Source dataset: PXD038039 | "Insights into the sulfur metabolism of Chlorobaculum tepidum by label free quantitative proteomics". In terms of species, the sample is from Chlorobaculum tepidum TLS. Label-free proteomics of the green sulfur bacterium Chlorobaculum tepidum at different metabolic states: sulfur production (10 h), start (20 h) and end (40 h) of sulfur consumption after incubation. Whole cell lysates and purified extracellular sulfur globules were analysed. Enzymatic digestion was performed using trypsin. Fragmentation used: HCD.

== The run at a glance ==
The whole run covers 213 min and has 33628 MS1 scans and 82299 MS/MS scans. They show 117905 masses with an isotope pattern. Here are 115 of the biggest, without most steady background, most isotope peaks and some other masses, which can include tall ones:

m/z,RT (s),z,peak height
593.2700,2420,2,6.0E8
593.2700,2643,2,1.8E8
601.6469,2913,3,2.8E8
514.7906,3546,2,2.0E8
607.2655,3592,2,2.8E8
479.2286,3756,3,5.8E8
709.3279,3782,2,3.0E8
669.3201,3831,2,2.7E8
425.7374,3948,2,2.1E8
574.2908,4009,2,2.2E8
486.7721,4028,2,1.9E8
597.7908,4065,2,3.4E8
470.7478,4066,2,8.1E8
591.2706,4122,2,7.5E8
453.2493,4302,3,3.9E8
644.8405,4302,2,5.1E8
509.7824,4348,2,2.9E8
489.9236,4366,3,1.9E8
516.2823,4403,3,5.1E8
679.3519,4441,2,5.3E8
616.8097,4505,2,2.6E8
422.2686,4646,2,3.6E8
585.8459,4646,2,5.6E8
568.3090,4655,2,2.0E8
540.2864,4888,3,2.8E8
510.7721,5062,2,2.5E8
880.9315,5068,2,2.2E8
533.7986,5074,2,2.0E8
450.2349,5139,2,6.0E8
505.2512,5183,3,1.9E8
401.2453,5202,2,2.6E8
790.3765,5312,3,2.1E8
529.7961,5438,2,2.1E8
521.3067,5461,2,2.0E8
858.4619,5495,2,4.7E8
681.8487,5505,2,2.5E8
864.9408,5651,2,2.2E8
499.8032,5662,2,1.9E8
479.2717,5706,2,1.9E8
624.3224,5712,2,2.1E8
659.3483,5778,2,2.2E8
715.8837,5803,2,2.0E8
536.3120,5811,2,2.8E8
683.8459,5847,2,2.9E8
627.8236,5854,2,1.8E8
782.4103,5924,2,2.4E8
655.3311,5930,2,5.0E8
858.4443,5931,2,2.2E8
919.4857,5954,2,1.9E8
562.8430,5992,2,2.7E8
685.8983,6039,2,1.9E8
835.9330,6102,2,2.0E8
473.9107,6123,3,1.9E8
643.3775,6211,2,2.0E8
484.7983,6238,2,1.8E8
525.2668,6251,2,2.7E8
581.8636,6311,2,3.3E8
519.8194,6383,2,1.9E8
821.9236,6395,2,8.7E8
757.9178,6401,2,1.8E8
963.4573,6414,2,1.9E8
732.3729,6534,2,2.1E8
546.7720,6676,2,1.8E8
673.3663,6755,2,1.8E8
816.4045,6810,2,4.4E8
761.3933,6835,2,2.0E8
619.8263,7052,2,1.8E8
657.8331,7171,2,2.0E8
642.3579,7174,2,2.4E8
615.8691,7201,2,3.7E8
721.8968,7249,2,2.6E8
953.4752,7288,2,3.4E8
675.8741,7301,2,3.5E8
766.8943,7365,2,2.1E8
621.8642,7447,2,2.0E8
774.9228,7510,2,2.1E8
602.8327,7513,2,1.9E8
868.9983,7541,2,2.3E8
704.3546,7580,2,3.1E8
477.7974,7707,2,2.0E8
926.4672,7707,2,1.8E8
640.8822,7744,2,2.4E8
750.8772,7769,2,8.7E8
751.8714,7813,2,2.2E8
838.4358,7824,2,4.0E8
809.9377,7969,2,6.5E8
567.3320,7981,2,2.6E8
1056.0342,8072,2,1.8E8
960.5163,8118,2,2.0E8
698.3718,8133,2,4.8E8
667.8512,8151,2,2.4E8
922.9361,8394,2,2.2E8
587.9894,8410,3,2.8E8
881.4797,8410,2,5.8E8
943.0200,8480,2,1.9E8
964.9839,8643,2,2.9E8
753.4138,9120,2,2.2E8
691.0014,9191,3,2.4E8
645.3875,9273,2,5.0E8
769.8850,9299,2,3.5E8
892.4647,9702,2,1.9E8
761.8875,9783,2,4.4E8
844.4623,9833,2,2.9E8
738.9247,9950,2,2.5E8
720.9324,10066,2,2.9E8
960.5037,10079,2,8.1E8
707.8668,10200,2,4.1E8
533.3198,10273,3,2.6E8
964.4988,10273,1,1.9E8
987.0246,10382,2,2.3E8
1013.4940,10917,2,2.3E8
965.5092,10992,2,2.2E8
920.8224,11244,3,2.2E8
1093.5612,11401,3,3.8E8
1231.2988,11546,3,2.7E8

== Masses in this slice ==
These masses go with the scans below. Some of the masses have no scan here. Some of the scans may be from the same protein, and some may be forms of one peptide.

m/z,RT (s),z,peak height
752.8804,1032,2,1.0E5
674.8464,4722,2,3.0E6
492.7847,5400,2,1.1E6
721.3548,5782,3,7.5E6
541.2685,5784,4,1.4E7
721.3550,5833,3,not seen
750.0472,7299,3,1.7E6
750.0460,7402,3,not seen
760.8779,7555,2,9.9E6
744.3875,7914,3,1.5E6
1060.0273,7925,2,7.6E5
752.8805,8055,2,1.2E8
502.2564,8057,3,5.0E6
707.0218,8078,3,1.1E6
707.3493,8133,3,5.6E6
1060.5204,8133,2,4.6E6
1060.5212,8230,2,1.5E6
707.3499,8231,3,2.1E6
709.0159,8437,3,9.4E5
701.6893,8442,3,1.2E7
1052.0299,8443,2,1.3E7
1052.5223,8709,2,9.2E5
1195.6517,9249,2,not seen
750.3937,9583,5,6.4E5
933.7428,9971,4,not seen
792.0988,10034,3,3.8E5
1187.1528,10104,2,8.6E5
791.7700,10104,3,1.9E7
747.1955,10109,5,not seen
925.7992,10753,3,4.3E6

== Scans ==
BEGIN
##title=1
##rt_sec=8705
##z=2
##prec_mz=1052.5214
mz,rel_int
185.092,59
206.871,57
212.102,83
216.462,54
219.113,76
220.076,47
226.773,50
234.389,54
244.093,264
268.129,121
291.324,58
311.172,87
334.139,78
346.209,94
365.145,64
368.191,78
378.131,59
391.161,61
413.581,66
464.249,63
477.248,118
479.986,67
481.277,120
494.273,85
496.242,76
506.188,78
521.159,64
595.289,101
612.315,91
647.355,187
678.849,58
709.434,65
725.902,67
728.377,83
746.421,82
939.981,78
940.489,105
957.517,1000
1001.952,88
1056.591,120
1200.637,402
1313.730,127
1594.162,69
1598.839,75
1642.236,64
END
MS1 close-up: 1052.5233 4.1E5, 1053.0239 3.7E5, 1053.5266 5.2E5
Possible peptides:
1. N(deam)GAFDPSTIGSVPNVGLMAQK - 95%
From: Isocitrate dehydrogenase [NADP] (icd, Q8KFH5)
Fragment ions: 957.517 is y9, 1200.637 is y12, 244.093 is b3, 647.355 is y6, 1313.730 is y13, 1056.591 is y10, 481.277 is int PNVGL, 477.248 is y4, 940.489 is y9-NH3, 346.209 is y3, 612.315 is int PNVGLM, 311.172 is int VPN, 212.102 is int PN, 746.421 is y7, 334.139 is int AFD, 368.191 is int PNVG, 506.188 is b5, 219.113 is int AF, 391.161 is b4, 185.092 is int PS

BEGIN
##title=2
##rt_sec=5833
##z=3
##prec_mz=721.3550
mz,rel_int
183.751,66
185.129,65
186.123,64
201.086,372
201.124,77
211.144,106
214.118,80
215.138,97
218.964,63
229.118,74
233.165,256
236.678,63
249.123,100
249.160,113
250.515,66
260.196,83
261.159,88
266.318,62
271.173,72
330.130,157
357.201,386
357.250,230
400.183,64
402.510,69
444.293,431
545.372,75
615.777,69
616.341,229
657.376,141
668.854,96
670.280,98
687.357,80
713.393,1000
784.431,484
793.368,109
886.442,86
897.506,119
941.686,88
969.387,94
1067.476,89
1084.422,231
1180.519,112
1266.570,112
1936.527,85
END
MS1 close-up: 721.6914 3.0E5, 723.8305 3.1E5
Possible peptides:
1. AEEYGSHDKTFIAPGDGVIR - 90%
From: Isocitrate dehydrogenase [NADP] (icd, Q8KFH5)
Fragment ions: 713.393 is y7, 784.431 is y8, 444.293 is y4, 357.201 is y7++, 201.086 is b2, 233.165 is int FI-CO, 616.341 is y6, 330.130 is b3, 793.368 is b15-H2O++, 249.123 is int TF, 261.159 is int FI, 271.173 is y2-NH3, 185.129 is int IA

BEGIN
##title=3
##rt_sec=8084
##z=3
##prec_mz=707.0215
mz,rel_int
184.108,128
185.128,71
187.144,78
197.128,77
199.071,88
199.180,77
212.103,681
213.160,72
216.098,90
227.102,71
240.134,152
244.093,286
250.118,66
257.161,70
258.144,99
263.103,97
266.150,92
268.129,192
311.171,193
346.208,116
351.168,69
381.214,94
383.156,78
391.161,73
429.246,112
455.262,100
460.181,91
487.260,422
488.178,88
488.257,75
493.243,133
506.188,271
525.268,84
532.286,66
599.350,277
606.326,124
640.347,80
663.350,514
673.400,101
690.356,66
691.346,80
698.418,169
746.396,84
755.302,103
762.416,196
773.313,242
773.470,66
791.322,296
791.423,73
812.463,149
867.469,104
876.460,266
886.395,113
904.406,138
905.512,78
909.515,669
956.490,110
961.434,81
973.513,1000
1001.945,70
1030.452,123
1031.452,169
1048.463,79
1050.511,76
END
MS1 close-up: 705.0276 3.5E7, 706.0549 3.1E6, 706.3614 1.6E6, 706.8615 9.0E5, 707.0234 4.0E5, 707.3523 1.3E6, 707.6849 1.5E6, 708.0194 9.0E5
Possible peptides:
1. NGAFDPSTIGSVPNVGLM(ox)AQK - 90%
From: Isocitrate dehydrogenase [NADP] (icd, Q8KFH5)
Fragment ions: 973.513 is y9, 909.515 is y9-CH4SO, 663.350 is y6, 487.260 is y9++, 599.350 is y6-CH4SO, 876.460 is y8, 773.313 is b8-NH3, 762.416 is y7, 311.171 is int VPN, 698.418 is y7-CH4SO, 812.463 is y8-CH4SO, 493.243 is y4, 606.326 is y5, 1030.452 is b11-NH3, 346.208 is y3, 886.395 is b9-NH3, 429.246 is y4-CH4SO, 956.490 is y9-NH3, 455.262 is y9-CH4SO++, 258.144 is y2-NH3, 488.178 is b5-NH3, 391.161 is int GAFD, 257.161 is y2-H2O

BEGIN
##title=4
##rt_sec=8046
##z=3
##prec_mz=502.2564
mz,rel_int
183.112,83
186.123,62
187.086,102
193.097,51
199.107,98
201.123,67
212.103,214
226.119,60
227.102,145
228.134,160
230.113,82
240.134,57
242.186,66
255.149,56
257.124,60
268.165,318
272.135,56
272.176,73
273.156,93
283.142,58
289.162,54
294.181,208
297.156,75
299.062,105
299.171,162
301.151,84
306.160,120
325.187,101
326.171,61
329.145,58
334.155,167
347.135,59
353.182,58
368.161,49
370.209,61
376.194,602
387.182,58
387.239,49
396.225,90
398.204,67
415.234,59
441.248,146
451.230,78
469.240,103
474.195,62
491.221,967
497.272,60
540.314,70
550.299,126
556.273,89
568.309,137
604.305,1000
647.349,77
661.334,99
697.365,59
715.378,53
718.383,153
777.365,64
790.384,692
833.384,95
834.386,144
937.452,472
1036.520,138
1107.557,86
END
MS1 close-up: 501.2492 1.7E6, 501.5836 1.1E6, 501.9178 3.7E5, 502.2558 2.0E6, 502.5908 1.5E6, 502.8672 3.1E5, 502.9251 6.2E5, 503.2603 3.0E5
Possible peptides:
1. ATGAPAVFWLDSNR - 99%
From: Isocitrate dehydrogenase [NADP] (icd, Q8KFH5)
Fragment ions: 604.305 is y5, 491.221 is y4, 790.384 is y6, 376.194 is y3, 937.452 is y7, 268.165 is int PAV, 212.103 is b3-H2O, 334.155 is int FW, 441.248 is a6, 1036.520 is y8, 568.309 is b7, 550.299 is b7-H2O, 306.160 is int FW-CO, 469.240 is b6, 273.156 is a4, 1107.557 is y9, 301.151 is b4, 230.113 is b3, 451.230 is b6-H2O, 297.156 is int GAPA, 540.314 is a7, 398.204 is b5, 474.195 is y4-NH3, 370.209 is a5, 226.119 is int GAP, 415.234 is int PAVF, 697.365 is b8-H2O, 387.182 is y6-NH3++, 283.142 is b4-H2O, 240.134 is int APA, 272.135 is y2-NH3, 289.162 is y2, 715.378 is b8

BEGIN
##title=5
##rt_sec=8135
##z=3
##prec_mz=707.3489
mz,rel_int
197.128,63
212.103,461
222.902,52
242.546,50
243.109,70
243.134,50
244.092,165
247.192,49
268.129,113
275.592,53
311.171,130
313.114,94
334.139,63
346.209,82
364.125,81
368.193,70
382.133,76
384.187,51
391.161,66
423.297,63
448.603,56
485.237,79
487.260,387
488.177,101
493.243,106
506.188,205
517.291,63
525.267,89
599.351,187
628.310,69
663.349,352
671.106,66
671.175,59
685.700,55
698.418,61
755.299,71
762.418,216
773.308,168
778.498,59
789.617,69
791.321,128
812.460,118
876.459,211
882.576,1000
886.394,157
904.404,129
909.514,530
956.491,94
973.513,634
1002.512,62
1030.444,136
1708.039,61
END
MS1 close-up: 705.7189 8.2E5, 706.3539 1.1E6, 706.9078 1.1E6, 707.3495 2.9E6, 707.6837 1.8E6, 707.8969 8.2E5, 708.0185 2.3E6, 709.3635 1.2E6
Compared with scan 3, the neutral mass is about 0.98 Da heavier. The peaks in common include scan 3's y3, y4, y6, y7, y8, y9 and y9++.
Possible peptides:
1. N(deam)GAFDPSTIGSVPNVGLM(ox)AQK - 98%
From: Isocitrate dehydrogenase [NADP] (icd, Q8KFH5)
Fragment ions: 973.513 is y9, 909.514 is y9-CH4SO, 212.103 is int PN, 487.260 is y9++, 663.349 is y6, 762.418 is y7, 876.459 is y8, 506.188 is b5, 599.351 is y6-CH4SO, 773.308 is b8-H2O, 244.092 is b3, 886.394 is b9-H2O, 1030.444 is b11-H2O, 311.171 is int VPN, 904.404 is b9, 791.321 is b8, 812.460 is y8-CH4SO, 493.243 is y4, 488.177 is b5-H2O, 956.491 is y9-NH3, 346.209 is y3, 368.193 is int PNVG, 628.310 is int PNVGLM(ox), 391.161 is b4, 334.139 is int AFD, 197.128 is int VP, 698.418 is y7-CH4SO

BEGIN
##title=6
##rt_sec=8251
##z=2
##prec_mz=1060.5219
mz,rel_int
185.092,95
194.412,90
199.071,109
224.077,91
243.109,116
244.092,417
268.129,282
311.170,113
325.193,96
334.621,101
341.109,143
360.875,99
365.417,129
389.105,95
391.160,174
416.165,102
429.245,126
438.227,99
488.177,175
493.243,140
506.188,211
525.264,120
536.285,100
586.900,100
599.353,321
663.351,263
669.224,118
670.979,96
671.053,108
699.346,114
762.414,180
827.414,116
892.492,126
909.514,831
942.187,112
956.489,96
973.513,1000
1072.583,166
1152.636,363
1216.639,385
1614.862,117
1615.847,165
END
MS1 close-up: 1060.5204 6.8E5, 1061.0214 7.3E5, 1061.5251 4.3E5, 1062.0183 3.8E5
The same neutral mass as scan 5, at another charge, but 2 min later. The peaks in common include that scan's b3, b4, b5, y4, y6, y7 and y9.
Possible peptides:
1. N(deam)GAFDPSTIGSVPNVGLM(ox)AQK - 85%
From: Isocitrate dehydrogenase [NADP] (icd, Q8KFH5)
Fragment ions: 973.513 is y9, 909.514 is y9-CH4SO, 244.092 is b3, 1216.639 is y12, 1152.636 is y12-CH4SO, 599.353 is y6-CH4SO, 663.351 is y6, 506.188 is b5, 762.414 is y7, 488.177 is b5-H2O, 391.160 is b4, 1072.583 is y10, 493.243 is y4, 429.245 is y4-CH4SO, 1614.862 is y16, 311.170 is int VPN, 956.489 is y9-NH3, 185.092 is int PS

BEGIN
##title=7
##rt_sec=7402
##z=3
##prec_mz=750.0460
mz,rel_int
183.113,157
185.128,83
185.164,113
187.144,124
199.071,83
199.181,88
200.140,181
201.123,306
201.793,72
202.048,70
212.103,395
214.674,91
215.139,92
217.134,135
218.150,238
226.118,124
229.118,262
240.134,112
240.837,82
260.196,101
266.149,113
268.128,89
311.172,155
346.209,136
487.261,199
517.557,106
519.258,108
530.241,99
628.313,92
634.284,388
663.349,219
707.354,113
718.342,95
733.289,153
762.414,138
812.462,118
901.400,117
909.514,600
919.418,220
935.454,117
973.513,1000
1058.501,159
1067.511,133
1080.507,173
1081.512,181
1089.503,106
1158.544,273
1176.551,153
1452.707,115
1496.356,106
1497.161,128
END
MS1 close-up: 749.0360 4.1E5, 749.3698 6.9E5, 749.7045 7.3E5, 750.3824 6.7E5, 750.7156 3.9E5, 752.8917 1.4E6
Compared with scan 6, the neutral mass is about 128.09 Da heavier. Recurring here: that scan's y6, y7 and y9. Moved by the same mass: that scan's b4 to 519.258 (b5 here), b5 to 634.284 (b6 here).
Possible peptides:
1. KN(deam)GAFDPSTIGSVPNVGLM(ox)AQK - 75%
From: Isocitrate dehydrogenase [NADP] (icd, Q8KFH5), if the peptide is right
Fragment ions: 973.513 is y9, 909.514 is y9-CH4SO, 634.284 is b6, 1158.544 is b12-H2O, 919.418 is b9, 663.349 is y6, 487.261 is y9++, 311.172 is int VPN, 1176.551 is b12, 762.414 is y7, 346.209 is y3, 226.118 is b2-H2O, 812.462 is y8-CH4SO, 901.400 is b9-H2O, 707.354 is y21+++, 519.258 is b5, 628.313 is int PNVGLM(ox)

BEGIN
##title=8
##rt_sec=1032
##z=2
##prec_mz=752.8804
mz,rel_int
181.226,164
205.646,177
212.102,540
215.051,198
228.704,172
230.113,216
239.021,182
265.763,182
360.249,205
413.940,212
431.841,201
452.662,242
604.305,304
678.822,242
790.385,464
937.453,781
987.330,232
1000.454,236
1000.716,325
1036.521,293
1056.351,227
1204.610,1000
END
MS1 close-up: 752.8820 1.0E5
Same neutral mass as scan 4, in a different charge state, but 117 min earlier. Shared peaks include scan 4's b3, y5, y6, y7 and y8.
Possible peptides:
1. ATGAPAVFWLDSNR - 90%
From: Isocitrate dehydrogenase [NADP] (icd, Q8KFH5)
Fragment ions: 1204.610 is y10, 937.453 is y7, 212.102 is b3-H2O, 790.385 is y6, 604.305 is y5, 1036.521 is y8, 230.113 is b3

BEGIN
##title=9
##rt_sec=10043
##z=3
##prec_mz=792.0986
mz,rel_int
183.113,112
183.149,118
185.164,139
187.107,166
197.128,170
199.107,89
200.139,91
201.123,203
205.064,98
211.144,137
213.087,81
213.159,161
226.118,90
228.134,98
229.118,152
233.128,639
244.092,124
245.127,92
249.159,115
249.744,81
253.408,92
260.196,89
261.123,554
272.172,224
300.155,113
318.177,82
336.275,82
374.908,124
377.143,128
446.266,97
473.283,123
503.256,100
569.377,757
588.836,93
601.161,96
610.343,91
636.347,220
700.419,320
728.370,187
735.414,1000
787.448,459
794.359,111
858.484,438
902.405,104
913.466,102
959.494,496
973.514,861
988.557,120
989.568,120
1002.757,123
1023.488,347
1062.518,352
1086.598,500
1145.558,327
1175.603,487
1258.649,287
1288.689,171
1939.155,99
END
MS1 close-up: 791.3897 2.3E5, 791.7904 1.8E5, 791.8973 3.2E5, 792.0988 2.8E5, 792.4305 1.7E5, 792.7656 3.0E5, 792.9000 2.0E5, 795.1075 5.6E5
Possible peptides:
1. GITNLHVPN(deam)DIIIDASMPVVVR - 85%
From: Isocitrate dehydrogenase [NADP] (icd, Q8KFH5)
Fragment ions: 735.414 is b7, 973.514 is y9, 569.377 is y5, 1086.598 is y10, 1175.603 is b11, 787.448 is y7, 858.484 is y8, 1062.518 is b10, 700.419 is y6, 636.347 is b6, 201.123 is int DI-CO, 1288.689 is b12, 197.128 is int VP, 229.118 is int DI, 300.155 is int IDA, 228.134 is int NL, 200.139 is int NL-CO, 213.087 is int PN(deam)

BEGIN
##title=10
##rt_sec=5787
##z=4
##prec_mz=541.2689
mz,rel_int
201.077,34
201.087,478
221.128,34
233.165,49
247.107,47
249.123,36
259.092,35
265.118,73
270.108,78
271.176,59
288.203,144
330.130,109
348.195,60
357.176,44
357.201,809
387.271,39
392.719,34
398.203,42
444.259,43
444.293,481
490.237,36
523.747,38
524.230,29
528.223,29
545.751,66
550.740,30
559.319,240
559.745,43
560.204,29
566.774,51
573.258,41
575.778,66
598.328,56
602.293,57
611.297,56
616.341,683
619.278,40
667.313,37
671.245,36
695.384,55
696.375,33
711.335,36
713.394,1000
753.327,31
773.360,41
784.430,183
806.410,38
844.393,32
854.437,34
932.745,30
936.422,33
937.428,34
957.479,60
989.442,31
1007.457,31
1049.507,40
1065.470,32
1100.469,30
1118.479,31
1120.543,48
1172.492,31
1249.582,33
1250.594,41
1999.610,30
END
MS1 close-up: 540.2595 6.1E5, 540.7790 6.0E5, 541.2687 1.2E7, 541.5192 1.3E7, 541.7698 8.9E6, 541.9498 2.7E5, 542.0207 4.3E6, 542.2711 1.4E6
Same neutral mass as scan 2, in a different charge state. Recurring here: scan 2's b2, b3, y4, y6, y7, y7++ and y8.
Possible peptides:
1. AEEYGSHDKTFIAPGDGVIR - 99%
From: Isocitrate dehydrogenase [NADP] (icd, Q8KFH5)
Fragment ions: 713.394 is y7, 357.201 is y7++, 616.341 is y6, 444.293 is y4, 201.087 is b2, 559.319 is y5, 784.430 is y8, 288.203 is y2, 330.130 is b3, 270.108 is int PGD, 348.195 is y7-H2O++, 271.176 is y2-NH3, 598.328 is y6-H2O, 695.384 is y7-H2O, 559.745 is b10++, 387.271 is y3, 249.123 is int TF, 259.092 is int EE, 221.128 is int TF-CO, 392.719 is y8++, 1118.479 is b10, 550.740 is b10-H2O++, 1100.469 is b10-H2O

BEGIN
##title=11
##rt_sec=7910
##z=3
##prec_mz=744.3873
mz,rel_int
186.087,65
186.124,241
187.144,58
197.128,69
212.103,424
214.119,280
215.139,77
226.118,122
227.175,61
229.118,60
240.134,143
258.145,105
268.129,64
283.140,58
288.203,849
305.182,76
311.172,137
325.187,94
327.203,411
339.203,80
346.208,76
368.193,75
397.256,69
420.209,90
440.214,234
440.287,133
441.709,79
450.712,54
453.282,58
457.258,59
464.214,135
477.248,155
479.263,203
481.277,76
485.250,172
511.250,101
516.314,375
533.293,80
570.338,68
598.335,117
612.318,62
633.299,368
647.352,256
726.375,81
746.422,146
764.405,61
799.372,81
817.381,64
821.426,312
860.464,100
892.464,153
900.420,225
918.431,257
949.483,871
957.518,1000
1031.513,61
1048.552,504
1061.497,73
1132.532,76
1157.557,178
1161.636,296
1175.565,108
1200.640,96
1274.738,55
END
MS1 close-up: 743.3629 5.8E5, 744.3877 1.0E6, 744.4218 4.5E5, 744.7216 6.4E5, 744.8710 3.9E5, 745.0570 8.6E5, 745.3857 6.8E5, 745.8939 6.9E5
Against scan 1, the neutral mass is about 127.11 Da heavier. The peaks in common include scan 1's y3, y4, y6, y7, y9 and y12. Moved by the same mass: that scan's b5 to 633.299 (b6 here).
Possible peptides:
1. KNGAFDPSTIGSVPNVGLMAQK - 99%
From: Isocitrate dehydrogenase [NADP] (icd, Q8KFH5)
Fragment ions: 957.518 is y9, 633.299 is b6, 918.431 is b9, 647.352 is y6, 900.420 is b9-H2O, 479.263 is y9++, 1157.557 is b12-H2O, 477.248 is y4, 746.422 is y7, 311.172 is int VPN, 226.118 is b2-NH3, 1175.565 is b12, 258.145 is y2-NH3, 860.464 is y8, 1200.640 is y12, 799.372 is b8-H2O, 481.277 is int PNVGL, 346.208 is y3, 368.193 is int PNVG, 817.381 is b8, 612.318 is int PNVGLM, 1031.513 is b10, 283.140 is b3-NH3, 450.712 is b9-H2O++

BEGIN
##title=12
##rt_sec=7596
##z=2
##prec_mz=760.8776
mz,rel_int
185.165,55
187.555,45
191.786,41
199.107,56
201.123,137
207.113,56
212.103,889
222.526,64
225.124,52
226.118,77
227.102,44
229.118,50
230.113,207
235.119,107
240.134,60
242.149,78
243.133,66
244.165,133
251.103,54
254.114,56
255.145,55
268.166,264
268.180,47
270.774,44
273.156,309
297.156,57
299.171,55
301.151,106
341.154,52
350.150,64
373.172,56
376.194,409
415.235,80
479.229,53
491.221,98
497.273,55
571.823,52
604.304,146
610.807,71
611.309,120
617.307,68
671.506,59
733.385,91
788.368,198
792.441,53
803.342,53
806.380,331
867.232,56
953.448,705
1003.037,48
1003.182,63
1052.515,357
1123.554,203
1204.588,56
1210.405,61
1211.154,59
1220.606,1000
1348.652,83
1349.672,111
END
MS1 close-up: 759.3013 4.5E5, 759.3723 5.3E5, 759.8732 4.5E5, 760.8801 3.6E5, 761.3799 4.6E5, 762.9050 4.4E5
Compared with scan 4, the neutral mass is about 15.99 Da heavier. Shared peaks include scan 4's b3, b4, y3, y4 and y5. Shifted by that mass: scan 4's y6 to 806.380, y7 to 953.448, y8 to 1052.515, y9 to 1123.554.
Possible peptides:
1. ATGAPAVFW(ox)LDSNR - 90%
From: Isocitrate dehydrogenase [NADP] (icd, Q8KFH5)
Fragment ions: 1220.606 is y10, 212.103 is b3-H2O, 953.448 is y7, 376.194 is y3, 1052.515 is y8, 806.380 is y6, 273.156 is a4, 268.166 is int PAV, 230.113 is b3, 1123.554 is y9, 788.368 is y6-H2O, 604.304 is y5, 201.123 is int LD-CO, 301.151 is b4, 491.221 is y4, 415.235 is int PAVF, 226.118 is int GAP, 610.807 is y10++, 617.307 is int PAVFW(ox), 350.150 is int FW(ox), 240.134 is int APA, 297.156 is int GAPA, 229.118 is int LD

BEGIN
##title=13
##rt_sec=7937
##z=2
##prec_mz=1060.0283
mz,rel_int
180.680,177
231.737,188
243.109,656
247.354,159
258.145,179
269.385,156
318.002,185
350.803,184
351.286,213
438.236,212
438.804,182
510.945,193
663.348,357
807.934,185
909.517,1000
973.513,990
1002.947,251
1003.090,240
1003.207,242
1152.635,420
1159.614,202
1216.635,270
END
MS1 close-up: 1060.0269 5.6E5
Against scan 5, this peptide measures about 0.98 Da lighter. Shared peaks include scan 5's y6 and y9. Moved by the same mass: that scan's b3 to 243.109.
Possible peptides:
1. NGAFDPSTIGSVPNVGLM(ox)AQK - 90%
From: Isocitrate dehydrogenase [NADP] (icd, Q8KFH5)
Fragment ions: 909.517 is y9-CH4SO, 973.513 is y9, 243.109 is b3, 1152.635 is y12-CH4SO, 663.348 is y6, 1216.635 is y12, 1159.614 is y11, 807.934 is y16++, 258.145 is y2-NH3

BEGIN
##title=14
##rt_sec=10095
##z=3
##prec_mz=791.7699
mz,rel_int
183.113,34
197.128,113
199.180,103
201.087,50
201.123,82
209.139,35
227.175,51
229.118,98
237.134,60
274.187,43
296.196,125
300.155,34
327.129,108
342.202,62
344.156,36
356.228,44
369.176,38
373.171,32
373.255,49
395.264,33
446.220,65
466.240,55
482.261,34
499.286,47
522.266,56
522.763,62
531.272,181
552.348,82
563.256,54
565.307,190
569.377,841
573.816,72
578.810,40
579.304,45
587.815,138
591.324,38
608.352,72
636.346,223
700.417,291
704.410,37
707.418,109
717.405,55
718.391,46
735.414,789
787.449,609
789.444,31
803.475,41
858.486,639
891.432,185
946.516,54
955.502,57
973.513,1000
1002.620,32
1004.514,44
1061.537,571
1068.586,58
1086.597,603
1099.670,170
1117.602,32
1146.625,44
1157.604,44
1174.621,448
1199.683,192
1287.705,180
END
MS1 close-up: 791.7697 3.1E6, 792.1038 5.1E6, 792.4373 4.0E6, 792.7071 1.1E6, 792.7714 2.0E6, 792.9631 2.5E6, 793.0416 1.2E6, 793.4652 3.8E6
Relative to scan 9, this peptide measures about 0.99 Da lighter. The peaks in common include that scan's b6, b7, y5, y6, y7, y8, y9 and y10. Moved by the same mass: that scan's b10 to 1061.537, b11 to 1174.621, b12 to 1287.705.
Possible peptides:
1. GITNLHVPNDIIIDASMPVVVR - 99%
From: Isocitrate dehydrogenase [NADP] (icd, Q8KFH5)
Fragment ions: 973.513 is y9, 569.377 is y5, 735.414 is b7, 858.486 is y8, 787.449 is y7, 1086.597 is y10, 1061.537 is b10, 1174.621 is b11, 700.417 is y6, 636.346 is b6, 1199.683 is y11, 531.272 is b10++, 1287.705 is b12, 587.815 is b11++, 296.196 is int PVV, 197.128 is int VP, 707.418 is a7, 327.129 is int PND, 199.180 is int II-CO, 229.118 is int DI, 552.348 is y5-NH3, 201.123 is int DI-CO, 608.352 is a6, 342.202 is y6-NH3++, 522.763 is b10-NH3++, 237.134 is int HV, 1068.586 is y10-H2O, 955.502 is y9-H2O, 522.266 is b10-H2O++, 466.240 is int TNLH, 717.405 is b7-H2O, 946.516 is b9, 227.175 is int II, 373.255 is y3, 499.286 is b5, 718.391 is b7-NH3, 579.304 is b11-NH3++, 356.228 is y3-NH3, 1146.625 is a11, 1157.604 is b11-NH3, 274.187 is y2, 578.810 is b11-H2O++, 369.176 is b4-NH3, 209.139 is int HV-CO, 482.261 is b5-NH3, 300.155 is int IDA, 395.264 is int PVVV

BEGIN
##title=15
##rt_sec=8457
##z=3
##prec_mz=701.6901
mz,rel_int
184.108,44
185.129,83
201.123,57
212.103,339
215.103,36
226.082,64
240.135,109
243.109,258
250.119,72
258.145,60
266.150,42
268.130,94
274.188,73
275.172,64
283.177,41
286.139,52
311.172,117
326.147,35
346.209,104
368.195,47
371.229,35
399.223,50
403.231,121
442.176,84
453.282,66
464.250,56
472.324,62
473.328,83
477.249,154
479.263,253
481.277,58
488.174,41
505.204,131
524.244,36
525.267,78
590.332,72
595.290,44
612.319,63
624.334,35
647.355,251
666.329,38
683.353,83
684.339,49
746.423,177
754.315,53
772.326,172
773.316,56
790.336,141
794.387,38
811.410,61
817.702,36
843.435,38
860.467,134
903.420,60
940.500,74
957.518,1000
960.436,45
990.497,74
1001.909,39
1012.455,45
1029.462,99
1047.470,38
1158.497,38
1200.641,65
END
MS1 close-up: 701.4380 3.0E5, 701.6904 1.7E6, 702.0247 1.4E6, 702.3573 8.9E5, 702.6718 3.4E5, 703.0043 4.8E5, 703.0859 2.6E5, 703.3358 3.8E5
Compared with scan 1, the neutral mass is about 0.98 Da lighter. Recurring here: scan 1's y3, y4, y6, y7, y9 and y12. Shifted by that mass: scan 1's b3 to 243.109, b5 to 505.204.
Possible peptides:
1. NGAFDPSTIGSVPNVGLMAQK - 99%
From: Isocitrate dehydrogenase [NADP] (icd, Q8KFH5)
Fragment ions: 957.518 is y9, 212.103 is int PN, 243.109 is b3, 479.263 is y9++, 647.355 is y6, 746.423 is y7, 772.326 is b8-H2O, 477.249 is y4, 790.336 is b8, 860.467 is y8, 505.204 is b5, 311.172 is int VPN, 346.209 is y3, 1029.462 is b11-H2O, 268.130 is int PST-H2O, 940.500 is y9-NH3, 590.332 is y5, 1200.641 is y12, 275.172 is y2, 226.082 is b3-NH3, 612.319 is int PNVGLM, 903.420 is b9, 258.145 is y2-NH3, 481.277 is int PNVGL, 773.316 is b8-NH3, 286.139 is int PST, 399.223 is int PSTI, 368.195 is int PNVG, 960.436 is b10, 184.108 is int PN-CO, 488.174 is b5-NH3, 843.435 is y8-NH3, 1047.470 is b11

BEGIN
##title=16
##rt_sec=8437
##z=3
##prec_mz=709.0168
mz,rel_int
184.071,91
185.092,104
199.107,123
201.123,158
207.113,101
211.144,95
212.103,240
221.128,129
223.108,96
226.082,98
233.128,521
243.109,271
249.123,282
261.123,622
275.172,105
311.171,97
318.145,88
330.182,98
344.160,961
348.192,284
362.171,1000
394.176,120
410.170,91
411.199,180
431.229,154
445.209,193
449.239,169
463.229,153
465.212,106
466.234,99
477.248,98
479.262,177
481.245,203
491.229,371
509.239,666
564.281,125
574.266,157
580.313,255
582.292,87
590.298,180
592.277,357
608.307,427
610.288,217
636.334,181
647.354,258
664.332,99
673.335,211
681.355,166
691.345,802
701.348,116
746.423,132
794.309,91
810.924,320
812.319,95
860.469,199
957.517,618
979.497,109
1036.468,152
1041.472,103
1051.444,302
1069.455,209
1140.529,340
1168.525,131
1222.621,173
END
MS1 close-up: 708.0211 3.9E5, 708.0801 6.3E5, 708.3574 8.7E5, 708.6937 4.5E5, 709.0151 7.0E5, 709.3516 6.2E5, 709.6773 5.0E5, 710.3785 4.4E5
Possible peptides:
1. NGAFDPSTIGSVPNVGLMAQK with a sodium ion in place of a proton (+21.982 Da) (unlocalised) - 40%
From: Isocitrate dehydrogenase [NADP] (icd, Q8KFH5), if the peptide is right
Fragment ions: 957.517 is y9, 1140.529 is a12, 1051.444 is b11-H2O, 243.109 is b3, 647.354 is y6, 1069.455 is b11, 860.469 is y8, 479.262 is y9++, 746.423 is y7, 1168.525 is b12, 275.172 is y2, 226.082 is b3-NH3, 477.248 is y4, 812.319 is b8, 794.309 is b8-H2O

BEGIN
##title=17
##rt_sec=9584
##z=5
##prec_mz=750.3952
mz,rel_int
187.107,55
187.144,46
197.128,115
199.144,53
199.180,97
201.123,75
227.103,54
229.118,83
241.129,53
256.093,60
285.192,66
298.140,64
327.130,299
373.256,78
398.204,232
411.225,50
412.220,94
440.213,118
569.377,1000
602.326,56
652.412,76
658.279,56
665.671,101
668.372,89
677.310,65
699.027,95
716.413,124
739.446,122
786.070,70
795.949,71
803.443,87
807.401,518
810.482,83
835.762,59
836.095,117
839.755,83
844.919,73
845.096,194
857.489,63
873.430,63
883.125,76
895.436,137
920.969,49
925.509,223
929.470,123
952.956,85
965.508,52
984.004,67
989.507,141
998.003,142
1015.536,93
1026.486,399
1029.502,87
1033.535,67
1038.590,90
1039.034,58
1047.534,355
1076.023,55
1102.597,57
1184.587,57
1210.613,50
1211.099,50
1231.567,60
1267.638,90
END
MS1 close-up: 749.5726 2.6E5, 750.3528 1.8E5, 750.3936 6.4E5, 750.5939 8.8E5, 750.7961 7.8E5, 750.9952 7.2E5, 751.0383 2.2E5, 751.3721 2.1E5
Possible peptides:
1. TRPELAM(ox)VDSDKGITNLHVPNDIIIDASM(ox)PVVVR - 90%
From: Isocitrate dehydrogenase [NADP] (icd, Q8KFH5)
Fragment ions: 569.377 is y5, 807.401 is b22+++, 1047.534 is b19++, 327.130 is int PND, 925.509 is y9-CH4SO, 845.096 is b23+++, 998.003 is b18++, 989.507 is y9, 716.413 is y6, 929.470 is b17++, 739.446 is y7-CH4SO, 440.213 is int PNDI, 197.128 is int VP, 665.671 is b18+++, 1038.590 is y10-CH4SO, 668.372 is b6, 803.443 is y7, 1029.502 is b9, 229.118 is int DI, 810.482 is y8-CH4SO, 373.256 is y3, 652.412 is y6-CH4SO, 201.123 is int DI-CO, 285.192 is y5++, 1231.567 is b11, 1039.034 is b19-NH3++, 1102.597 is y10, 227.103 is int PE, 241.129 is b2-NH3, 199.144 is int VV, 965.508 is b9-CH4SO, 411.225 is int PELA, 920.969 is b17-NH3++

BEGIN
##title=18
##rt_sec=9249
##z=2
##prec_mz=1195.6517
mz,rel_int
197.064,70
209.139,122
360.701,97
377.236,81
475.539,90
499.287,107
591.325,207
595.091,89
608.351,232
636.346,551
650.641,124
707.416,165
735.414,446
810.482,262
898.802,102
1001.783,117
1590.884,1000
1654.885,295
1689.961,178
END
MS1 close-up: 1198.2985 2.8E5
Possible peptides:
1. GITNLHVPNDIIIDASM(ox)PVVVR with an M+1 precursor - 60%
From: Isocitrate dehydrogenase [NADP] (icd, Q8KFH5), if the peptide is right
Fragment ions: 1590.884 is y15-CH4SO, 636.346 is b6, 735.414 is b7, 1654.885 is y15, 810.482 is y8-CH4SO, 608.351 is a6, 1689.961 is y16-CH4SO, 707.416 is a7, 499.287 is b5

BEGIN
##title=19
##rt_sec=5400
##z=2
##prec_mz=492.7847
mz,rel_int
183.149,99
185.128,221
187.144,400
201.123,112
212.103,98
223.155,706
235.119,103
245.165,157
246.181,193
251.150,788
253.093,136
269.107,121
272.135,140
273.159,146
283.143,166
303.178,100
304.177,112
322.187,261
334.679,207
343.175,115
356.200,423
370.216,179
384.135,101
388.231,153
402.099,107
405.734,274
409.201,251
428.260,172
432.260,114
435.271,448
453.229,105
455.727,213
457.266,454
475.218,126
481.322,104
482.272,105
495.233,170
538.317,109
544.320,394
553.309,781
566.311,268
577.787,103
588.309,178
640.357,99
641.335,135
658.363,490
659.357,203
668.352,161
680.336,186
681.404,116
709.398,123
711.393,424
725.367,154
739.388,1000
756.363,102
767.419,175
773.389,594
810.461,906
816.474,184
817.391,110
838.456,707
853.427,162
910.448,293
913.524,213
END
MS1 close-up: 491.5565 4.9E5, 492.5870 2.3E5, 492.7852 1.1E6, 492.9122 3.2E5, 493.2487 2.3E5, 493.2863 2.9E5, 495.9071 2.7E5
Possible peptides:
1. APIRDWVK - 95%
From: Isocitrate dehydrogenase [NADP] (icd, Q8KFH5)
Fragment ions: 739.388 is b6, 810.461 is a7, 553.309 is b5, 838.456 is b7, 457.266 is y7++, 711.393 is a6, 913.524 is y7, 246.181 is y2, 816.474 is y6, 767.419 is int PIRDWV, 668.352 is int PIRDW, 432.260 is y3, 482.272 is int PIRD

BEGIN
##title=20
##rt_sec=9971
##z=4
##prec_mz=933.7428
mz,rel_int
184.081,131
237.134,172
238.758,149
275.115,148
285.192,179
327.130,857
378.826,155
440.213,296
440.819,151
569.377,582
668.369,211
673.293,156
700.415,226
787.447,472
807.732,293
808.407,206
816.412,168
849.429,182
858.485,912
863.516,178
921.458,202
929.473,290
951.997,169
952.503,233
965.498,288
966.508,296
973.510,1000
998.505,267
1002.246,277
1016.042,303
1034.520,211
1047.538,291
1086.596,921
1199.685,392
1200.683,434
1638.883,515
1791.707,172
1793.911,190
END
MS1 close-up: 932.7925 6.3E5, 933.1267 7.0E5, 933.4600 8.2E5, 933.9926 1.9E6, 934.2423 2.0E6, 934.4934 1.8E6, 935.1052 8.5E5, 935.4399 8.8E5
Compared with scan 17, this peptide measures about 16.00 Da lighter. Shared peaks include scan 17's b6, b17++, b19++, y5 and y5++. Shifted by that mass: that scan's y6 to 700.415, y7 to 787.447, y9 to 973.510, y10 to 1086.596.
Possible peptides:
1. TRPELAM(ox)VDSDKGITNLHVPNDIIIDASMPVVVR - 90%
From: Isocitrate dehydrogenase [NADP] (icd, Q8KFH5)
Fragment ions: 973.510 is y9, 1086.596 is y10, 858.485 is y8, 327.130 is int PND, 569.377 is y5, 1638.883 is y15, 787.447 is y7, 1200.683 is y11 13C, 1199.685 is y11, 440.213 is int PNDI, 966.508 is b9-CH4SO 13C, 1047.538 is b19++, 929.473 is b17++, 965.498 is b9-CH4SO, 700.415 is y6, 668.369 is b6, 285.192 is y5++, 237.134 is int HV

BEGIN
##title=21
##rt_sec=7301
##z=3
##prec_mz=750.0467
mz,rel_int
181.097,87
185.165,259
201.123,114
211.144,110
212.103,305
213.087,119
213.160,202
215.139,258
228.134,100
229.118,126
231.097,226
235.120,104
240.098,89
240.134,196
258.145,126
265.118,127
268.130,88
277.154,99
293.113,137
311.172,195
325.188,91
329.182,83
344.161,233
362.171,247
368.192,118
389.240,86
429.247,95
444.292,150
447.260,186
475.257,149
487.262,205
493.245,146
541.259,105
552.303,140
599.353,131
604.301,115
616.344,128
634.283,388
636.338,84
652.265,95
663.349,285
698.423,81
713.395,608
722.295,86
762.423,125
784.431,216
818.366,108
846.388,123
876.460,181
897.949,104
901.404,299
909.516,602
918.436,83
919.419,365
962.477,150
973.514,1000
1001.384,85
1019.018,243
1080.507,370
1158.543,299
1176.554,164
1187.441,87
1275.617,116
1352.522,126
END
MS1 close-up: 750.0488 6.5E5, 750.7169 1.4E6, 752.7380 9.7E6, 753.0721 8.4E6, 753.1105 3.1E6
Compared with scan 6, the neutral mass is about 128.09 Da heavier. Recurring here: that scan's y4, y6, y7 and y9. Shifted by that mass: that scan's b5 to 634.283 (b6 here).
Possible peptides:
1. KN(deam)GAFDPSTIGSVPNVGLM(ox)AQK - 85%
From: Isocitrate dehydrogenase [NADP] (icd, Q8KFH5)
Fragment ions: 973.514 is y9, 909.516 is y9-CH4SO, 634.283 is b6, 919.419 is b9, 901.404 is b9-H2O, 1158.543 is b12-H2O, 663.349 is y6, 487.262 is y9++, 311.172 is int VPN, 876.460 is y8, 1176.554 is b12, 493.245 is y4, 599.353 is y6-CH4SO, 258.145 is y2-NH3, 762.423 is y7, 368.192 is int PNVG, 1275.617 is b13, 818.366 is b8, 429.247 is y4-CH4SO, 329.182 is y3-NH3, 698.423 is y7-CH4SO

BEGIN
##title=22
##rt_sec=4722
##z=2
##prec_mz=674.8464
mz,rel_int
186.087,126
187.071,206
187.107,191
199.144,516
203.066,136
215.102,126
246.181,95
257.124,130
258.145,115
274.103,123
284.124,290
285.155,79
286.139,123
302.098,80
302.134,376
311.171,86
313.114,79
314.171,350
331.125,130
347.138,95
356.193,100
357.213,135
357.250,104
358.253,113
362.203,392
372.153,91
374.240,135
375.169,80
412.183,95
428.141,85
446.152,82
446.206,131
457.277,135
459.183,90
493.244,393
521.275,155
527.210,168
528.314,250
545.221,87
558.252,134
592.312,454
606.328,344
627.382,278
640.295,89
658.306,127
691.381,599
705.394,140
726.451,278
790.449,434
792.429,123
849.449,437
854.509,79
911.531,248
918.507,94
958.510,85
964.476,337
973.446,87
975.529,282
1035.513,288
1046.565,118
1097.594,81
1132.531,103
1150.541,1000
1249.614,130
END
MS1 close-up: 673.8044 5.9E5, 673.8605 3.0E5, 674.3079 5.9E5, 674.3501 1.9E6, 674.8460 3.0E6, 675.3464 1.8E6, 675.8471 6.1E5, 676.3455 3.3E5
Possible peptides:
1. VVDADGSVLMSQK - 90%
From: Isocitrate dehydrogenase [NADP] (icd, Q8KFH5)
Fragment ions: 1150.541 is y11, 199.144 is b2, 849.449 is y8, 493.244 is y4, 362.203 is y3, 314.171 is b3, 606.328 is y5, 964.476 is y9, 1035.513 is y10, 705.394 is y6, 357.213 is int GSVL, 331.125 is int ADGS, 1249.614 is y12, 286.139 is int VDA, 792.429 is y7, 258.145 is y2-NH3, 1132.531 is y11-H2O, 347.138 is int MSQ, 302.098 is int DAD
Likely co-fragmented peptide: VSDAGQVVAM(ox)QVK [z=2] - 187.107 is b2, 246.181 is y2, 302.134 is b3, 374.240 is y3, 521.275 is y4, 558.252 is b6, 592.312 is y5, 691.381 is y6, 790.449 is y7, 918.507 is y8, 975.529 is y9, 1046.565 is y10

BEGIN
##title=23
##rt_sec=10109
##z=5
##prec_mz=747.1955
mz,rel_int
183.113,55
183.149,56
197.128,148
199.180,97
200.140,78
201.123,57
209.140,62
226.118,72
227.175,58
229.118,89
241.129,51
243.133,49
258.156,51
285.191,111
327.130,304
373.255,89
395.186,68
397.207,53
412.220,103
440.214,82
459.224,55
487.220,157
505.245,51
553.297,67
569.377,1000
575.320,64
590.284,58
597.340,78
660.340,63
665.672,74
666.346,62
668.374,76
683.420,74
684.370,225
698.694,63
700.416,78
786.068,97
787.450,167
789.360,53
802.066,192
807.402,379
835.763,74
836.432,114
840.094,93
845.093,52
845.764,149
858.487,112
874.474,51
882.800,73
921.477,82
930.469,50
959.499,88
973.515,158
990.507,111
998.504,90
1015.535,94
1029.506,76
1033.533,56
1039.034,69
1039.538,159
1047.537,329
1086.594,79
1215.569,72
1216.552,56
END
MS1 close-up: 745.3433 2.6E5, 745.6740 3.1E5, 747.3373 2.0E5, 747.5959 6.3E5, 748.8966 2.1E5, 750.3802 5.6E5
The same neutral mass as scan 20, in a different charge state, but 2 min later. Recurring here: scan 20's b19++, y5, y5++, y6, y7, y8, y9 and y10.
Possible peptides:
1. TRPELAM(ox)VDSDKGITNLHVPNDIIIDASMPVVVR - 90%
From: Isocitrate dehydrogenase [NADP] (icd, Q8KFH5)
Fragment ions: 569.377 is y5, 807.402 is b22+++, 1047.537 is b19++, 327.130 is int PND, 787.450 is y7, 1039.538 is b19-NH3++ 13C, 973.515 is y9, 197.128 is int VP, 858.487 is y8, 285.191 is y5++, 199.180 is int II-CO, 373.255 is y3, 229.118 is int DI, 440.214 is int PNDI, 1086.594 is y10, 700.416 is y6, 597.340 is b5, 1029.506 is b9, 668.374 is b6, 665.672 is b18+++, 882.800 is b24+++, 1039.034 is b19-NH3++, 553.297 is int PNDII, 698.694 is b19+++, 227.175 is int II, 201.123 is int DI-CO, 845.093 is b23+++, 258.156 is b2, 241.129 is b2-NH3, 243.133 is int EL

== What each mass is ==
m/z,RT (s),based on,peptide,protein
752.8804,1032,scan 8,ATGAPAVFWLDSNR,icd
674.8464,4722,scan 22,VVDADGSVLMSQK,icd
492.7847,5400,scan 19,APIRDWVK,icd
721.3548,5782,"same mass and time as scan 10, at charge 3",AEEYGSHDKTFIAPGDGVIR,icd
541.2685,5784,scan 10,AEEYGSHDKTFIAPGDGVIR,icd
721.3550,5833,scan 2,AEEYGSHDKTFIAPGDGVIR,icd
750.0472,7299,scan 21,KN(deam)GAFDPSTIGSVPNVGLM(ox)AQK,icd
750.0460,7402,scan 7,KN(deam)GAFDPSTIGSVPNVGLM(ox)AQK (uncertain),"icd, if the peptide is right"
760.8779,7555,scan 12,ATGAPAVFW(ox)LDSNR,icd
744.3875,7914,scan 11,KNGAFDPSTIGSVPNVGLMAQK,icd
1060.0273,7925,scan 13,NGAFDPSTIGSVPNVGLM(ox)AQK,icd
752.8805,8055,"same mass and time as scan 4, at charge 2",ATGAPAVFWLDSNR,icd
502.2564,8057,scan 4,ATGAPAVFWLDSNR,icd
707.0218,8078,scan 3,NGAFDPSTIGSVPNVGLM(ox)AQK,icd
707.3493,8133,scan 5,N(deam)GAFDPSTIGSVPNVGLM(ox)AQK,icd
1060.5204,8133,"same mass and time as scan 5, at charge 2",N(deam)GAFDPSTIGSVPNVGLM(ox)AQK,icd
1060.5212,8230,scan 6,N(deam)GAFDPSTIGSVPNVGLM(ox)AQK,icd
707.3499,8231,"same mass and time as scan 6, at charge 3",N(deam)GAFDPSTIGSVPNVGLM(ox)AQK,icd
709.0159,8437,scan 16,NGAFDPSTIGSVPNVGLMAQK with a sodium ion in place of a proton (+21.982 Da); the site is not settled (only a guess),"icd, if the peptide is right"
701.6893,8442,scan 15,NGAFDPSTIGSVPNVGLMAQK,icd
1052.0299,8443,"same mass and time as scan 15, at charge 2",NGAFDPSTIGSVPNVGLMAQK,icd
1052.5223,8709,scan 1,N(deam)GAFDPSTIGSVPNVGLMAQK,icd
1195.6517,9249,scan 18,GITNLHVPNDIIIDASM(ox)PVVVR with an M+1 precursor (uncertain),"icd, if the peptide is right"
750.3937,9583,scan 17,TRPELAM(ox)VDSDKGITNLHVPNDIIIDASM(ox)PVVVR,icd
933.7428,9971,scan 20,TRPELAM(ox)VDSDKGITNLHVPNDIIIDASMPVVVR,icd
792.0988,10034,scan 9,GITNLHVPN(deam)DIIIDASMPVVVR,icd
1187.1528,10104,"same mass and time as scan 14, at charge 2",GITNLHVPNDIIIDASMPVVVR,icd
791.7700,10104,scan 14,GITNLHVPNDIIIDASMPVVVR,icd
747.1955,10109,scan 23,TRPELAM(ox)VDSDKGITNLHVPNDIIIDASMPVVVR,icd
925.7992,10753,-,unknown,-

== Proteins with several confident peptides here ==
- Scans 1, 2, 3, 4, 5, 6, 8, 9, 10, 11, 12, 13, 14, 15, 17, 19, 20, 21, 22 and 23: 8 peptides of Isocitrate dehydrogenase [NADP] (icd, Q8KFH5). These scans cover residues 326-359, 396-450, 465-472 and 480-493 of its 741 residues. Scans 7, 16 and 18 may belong here too.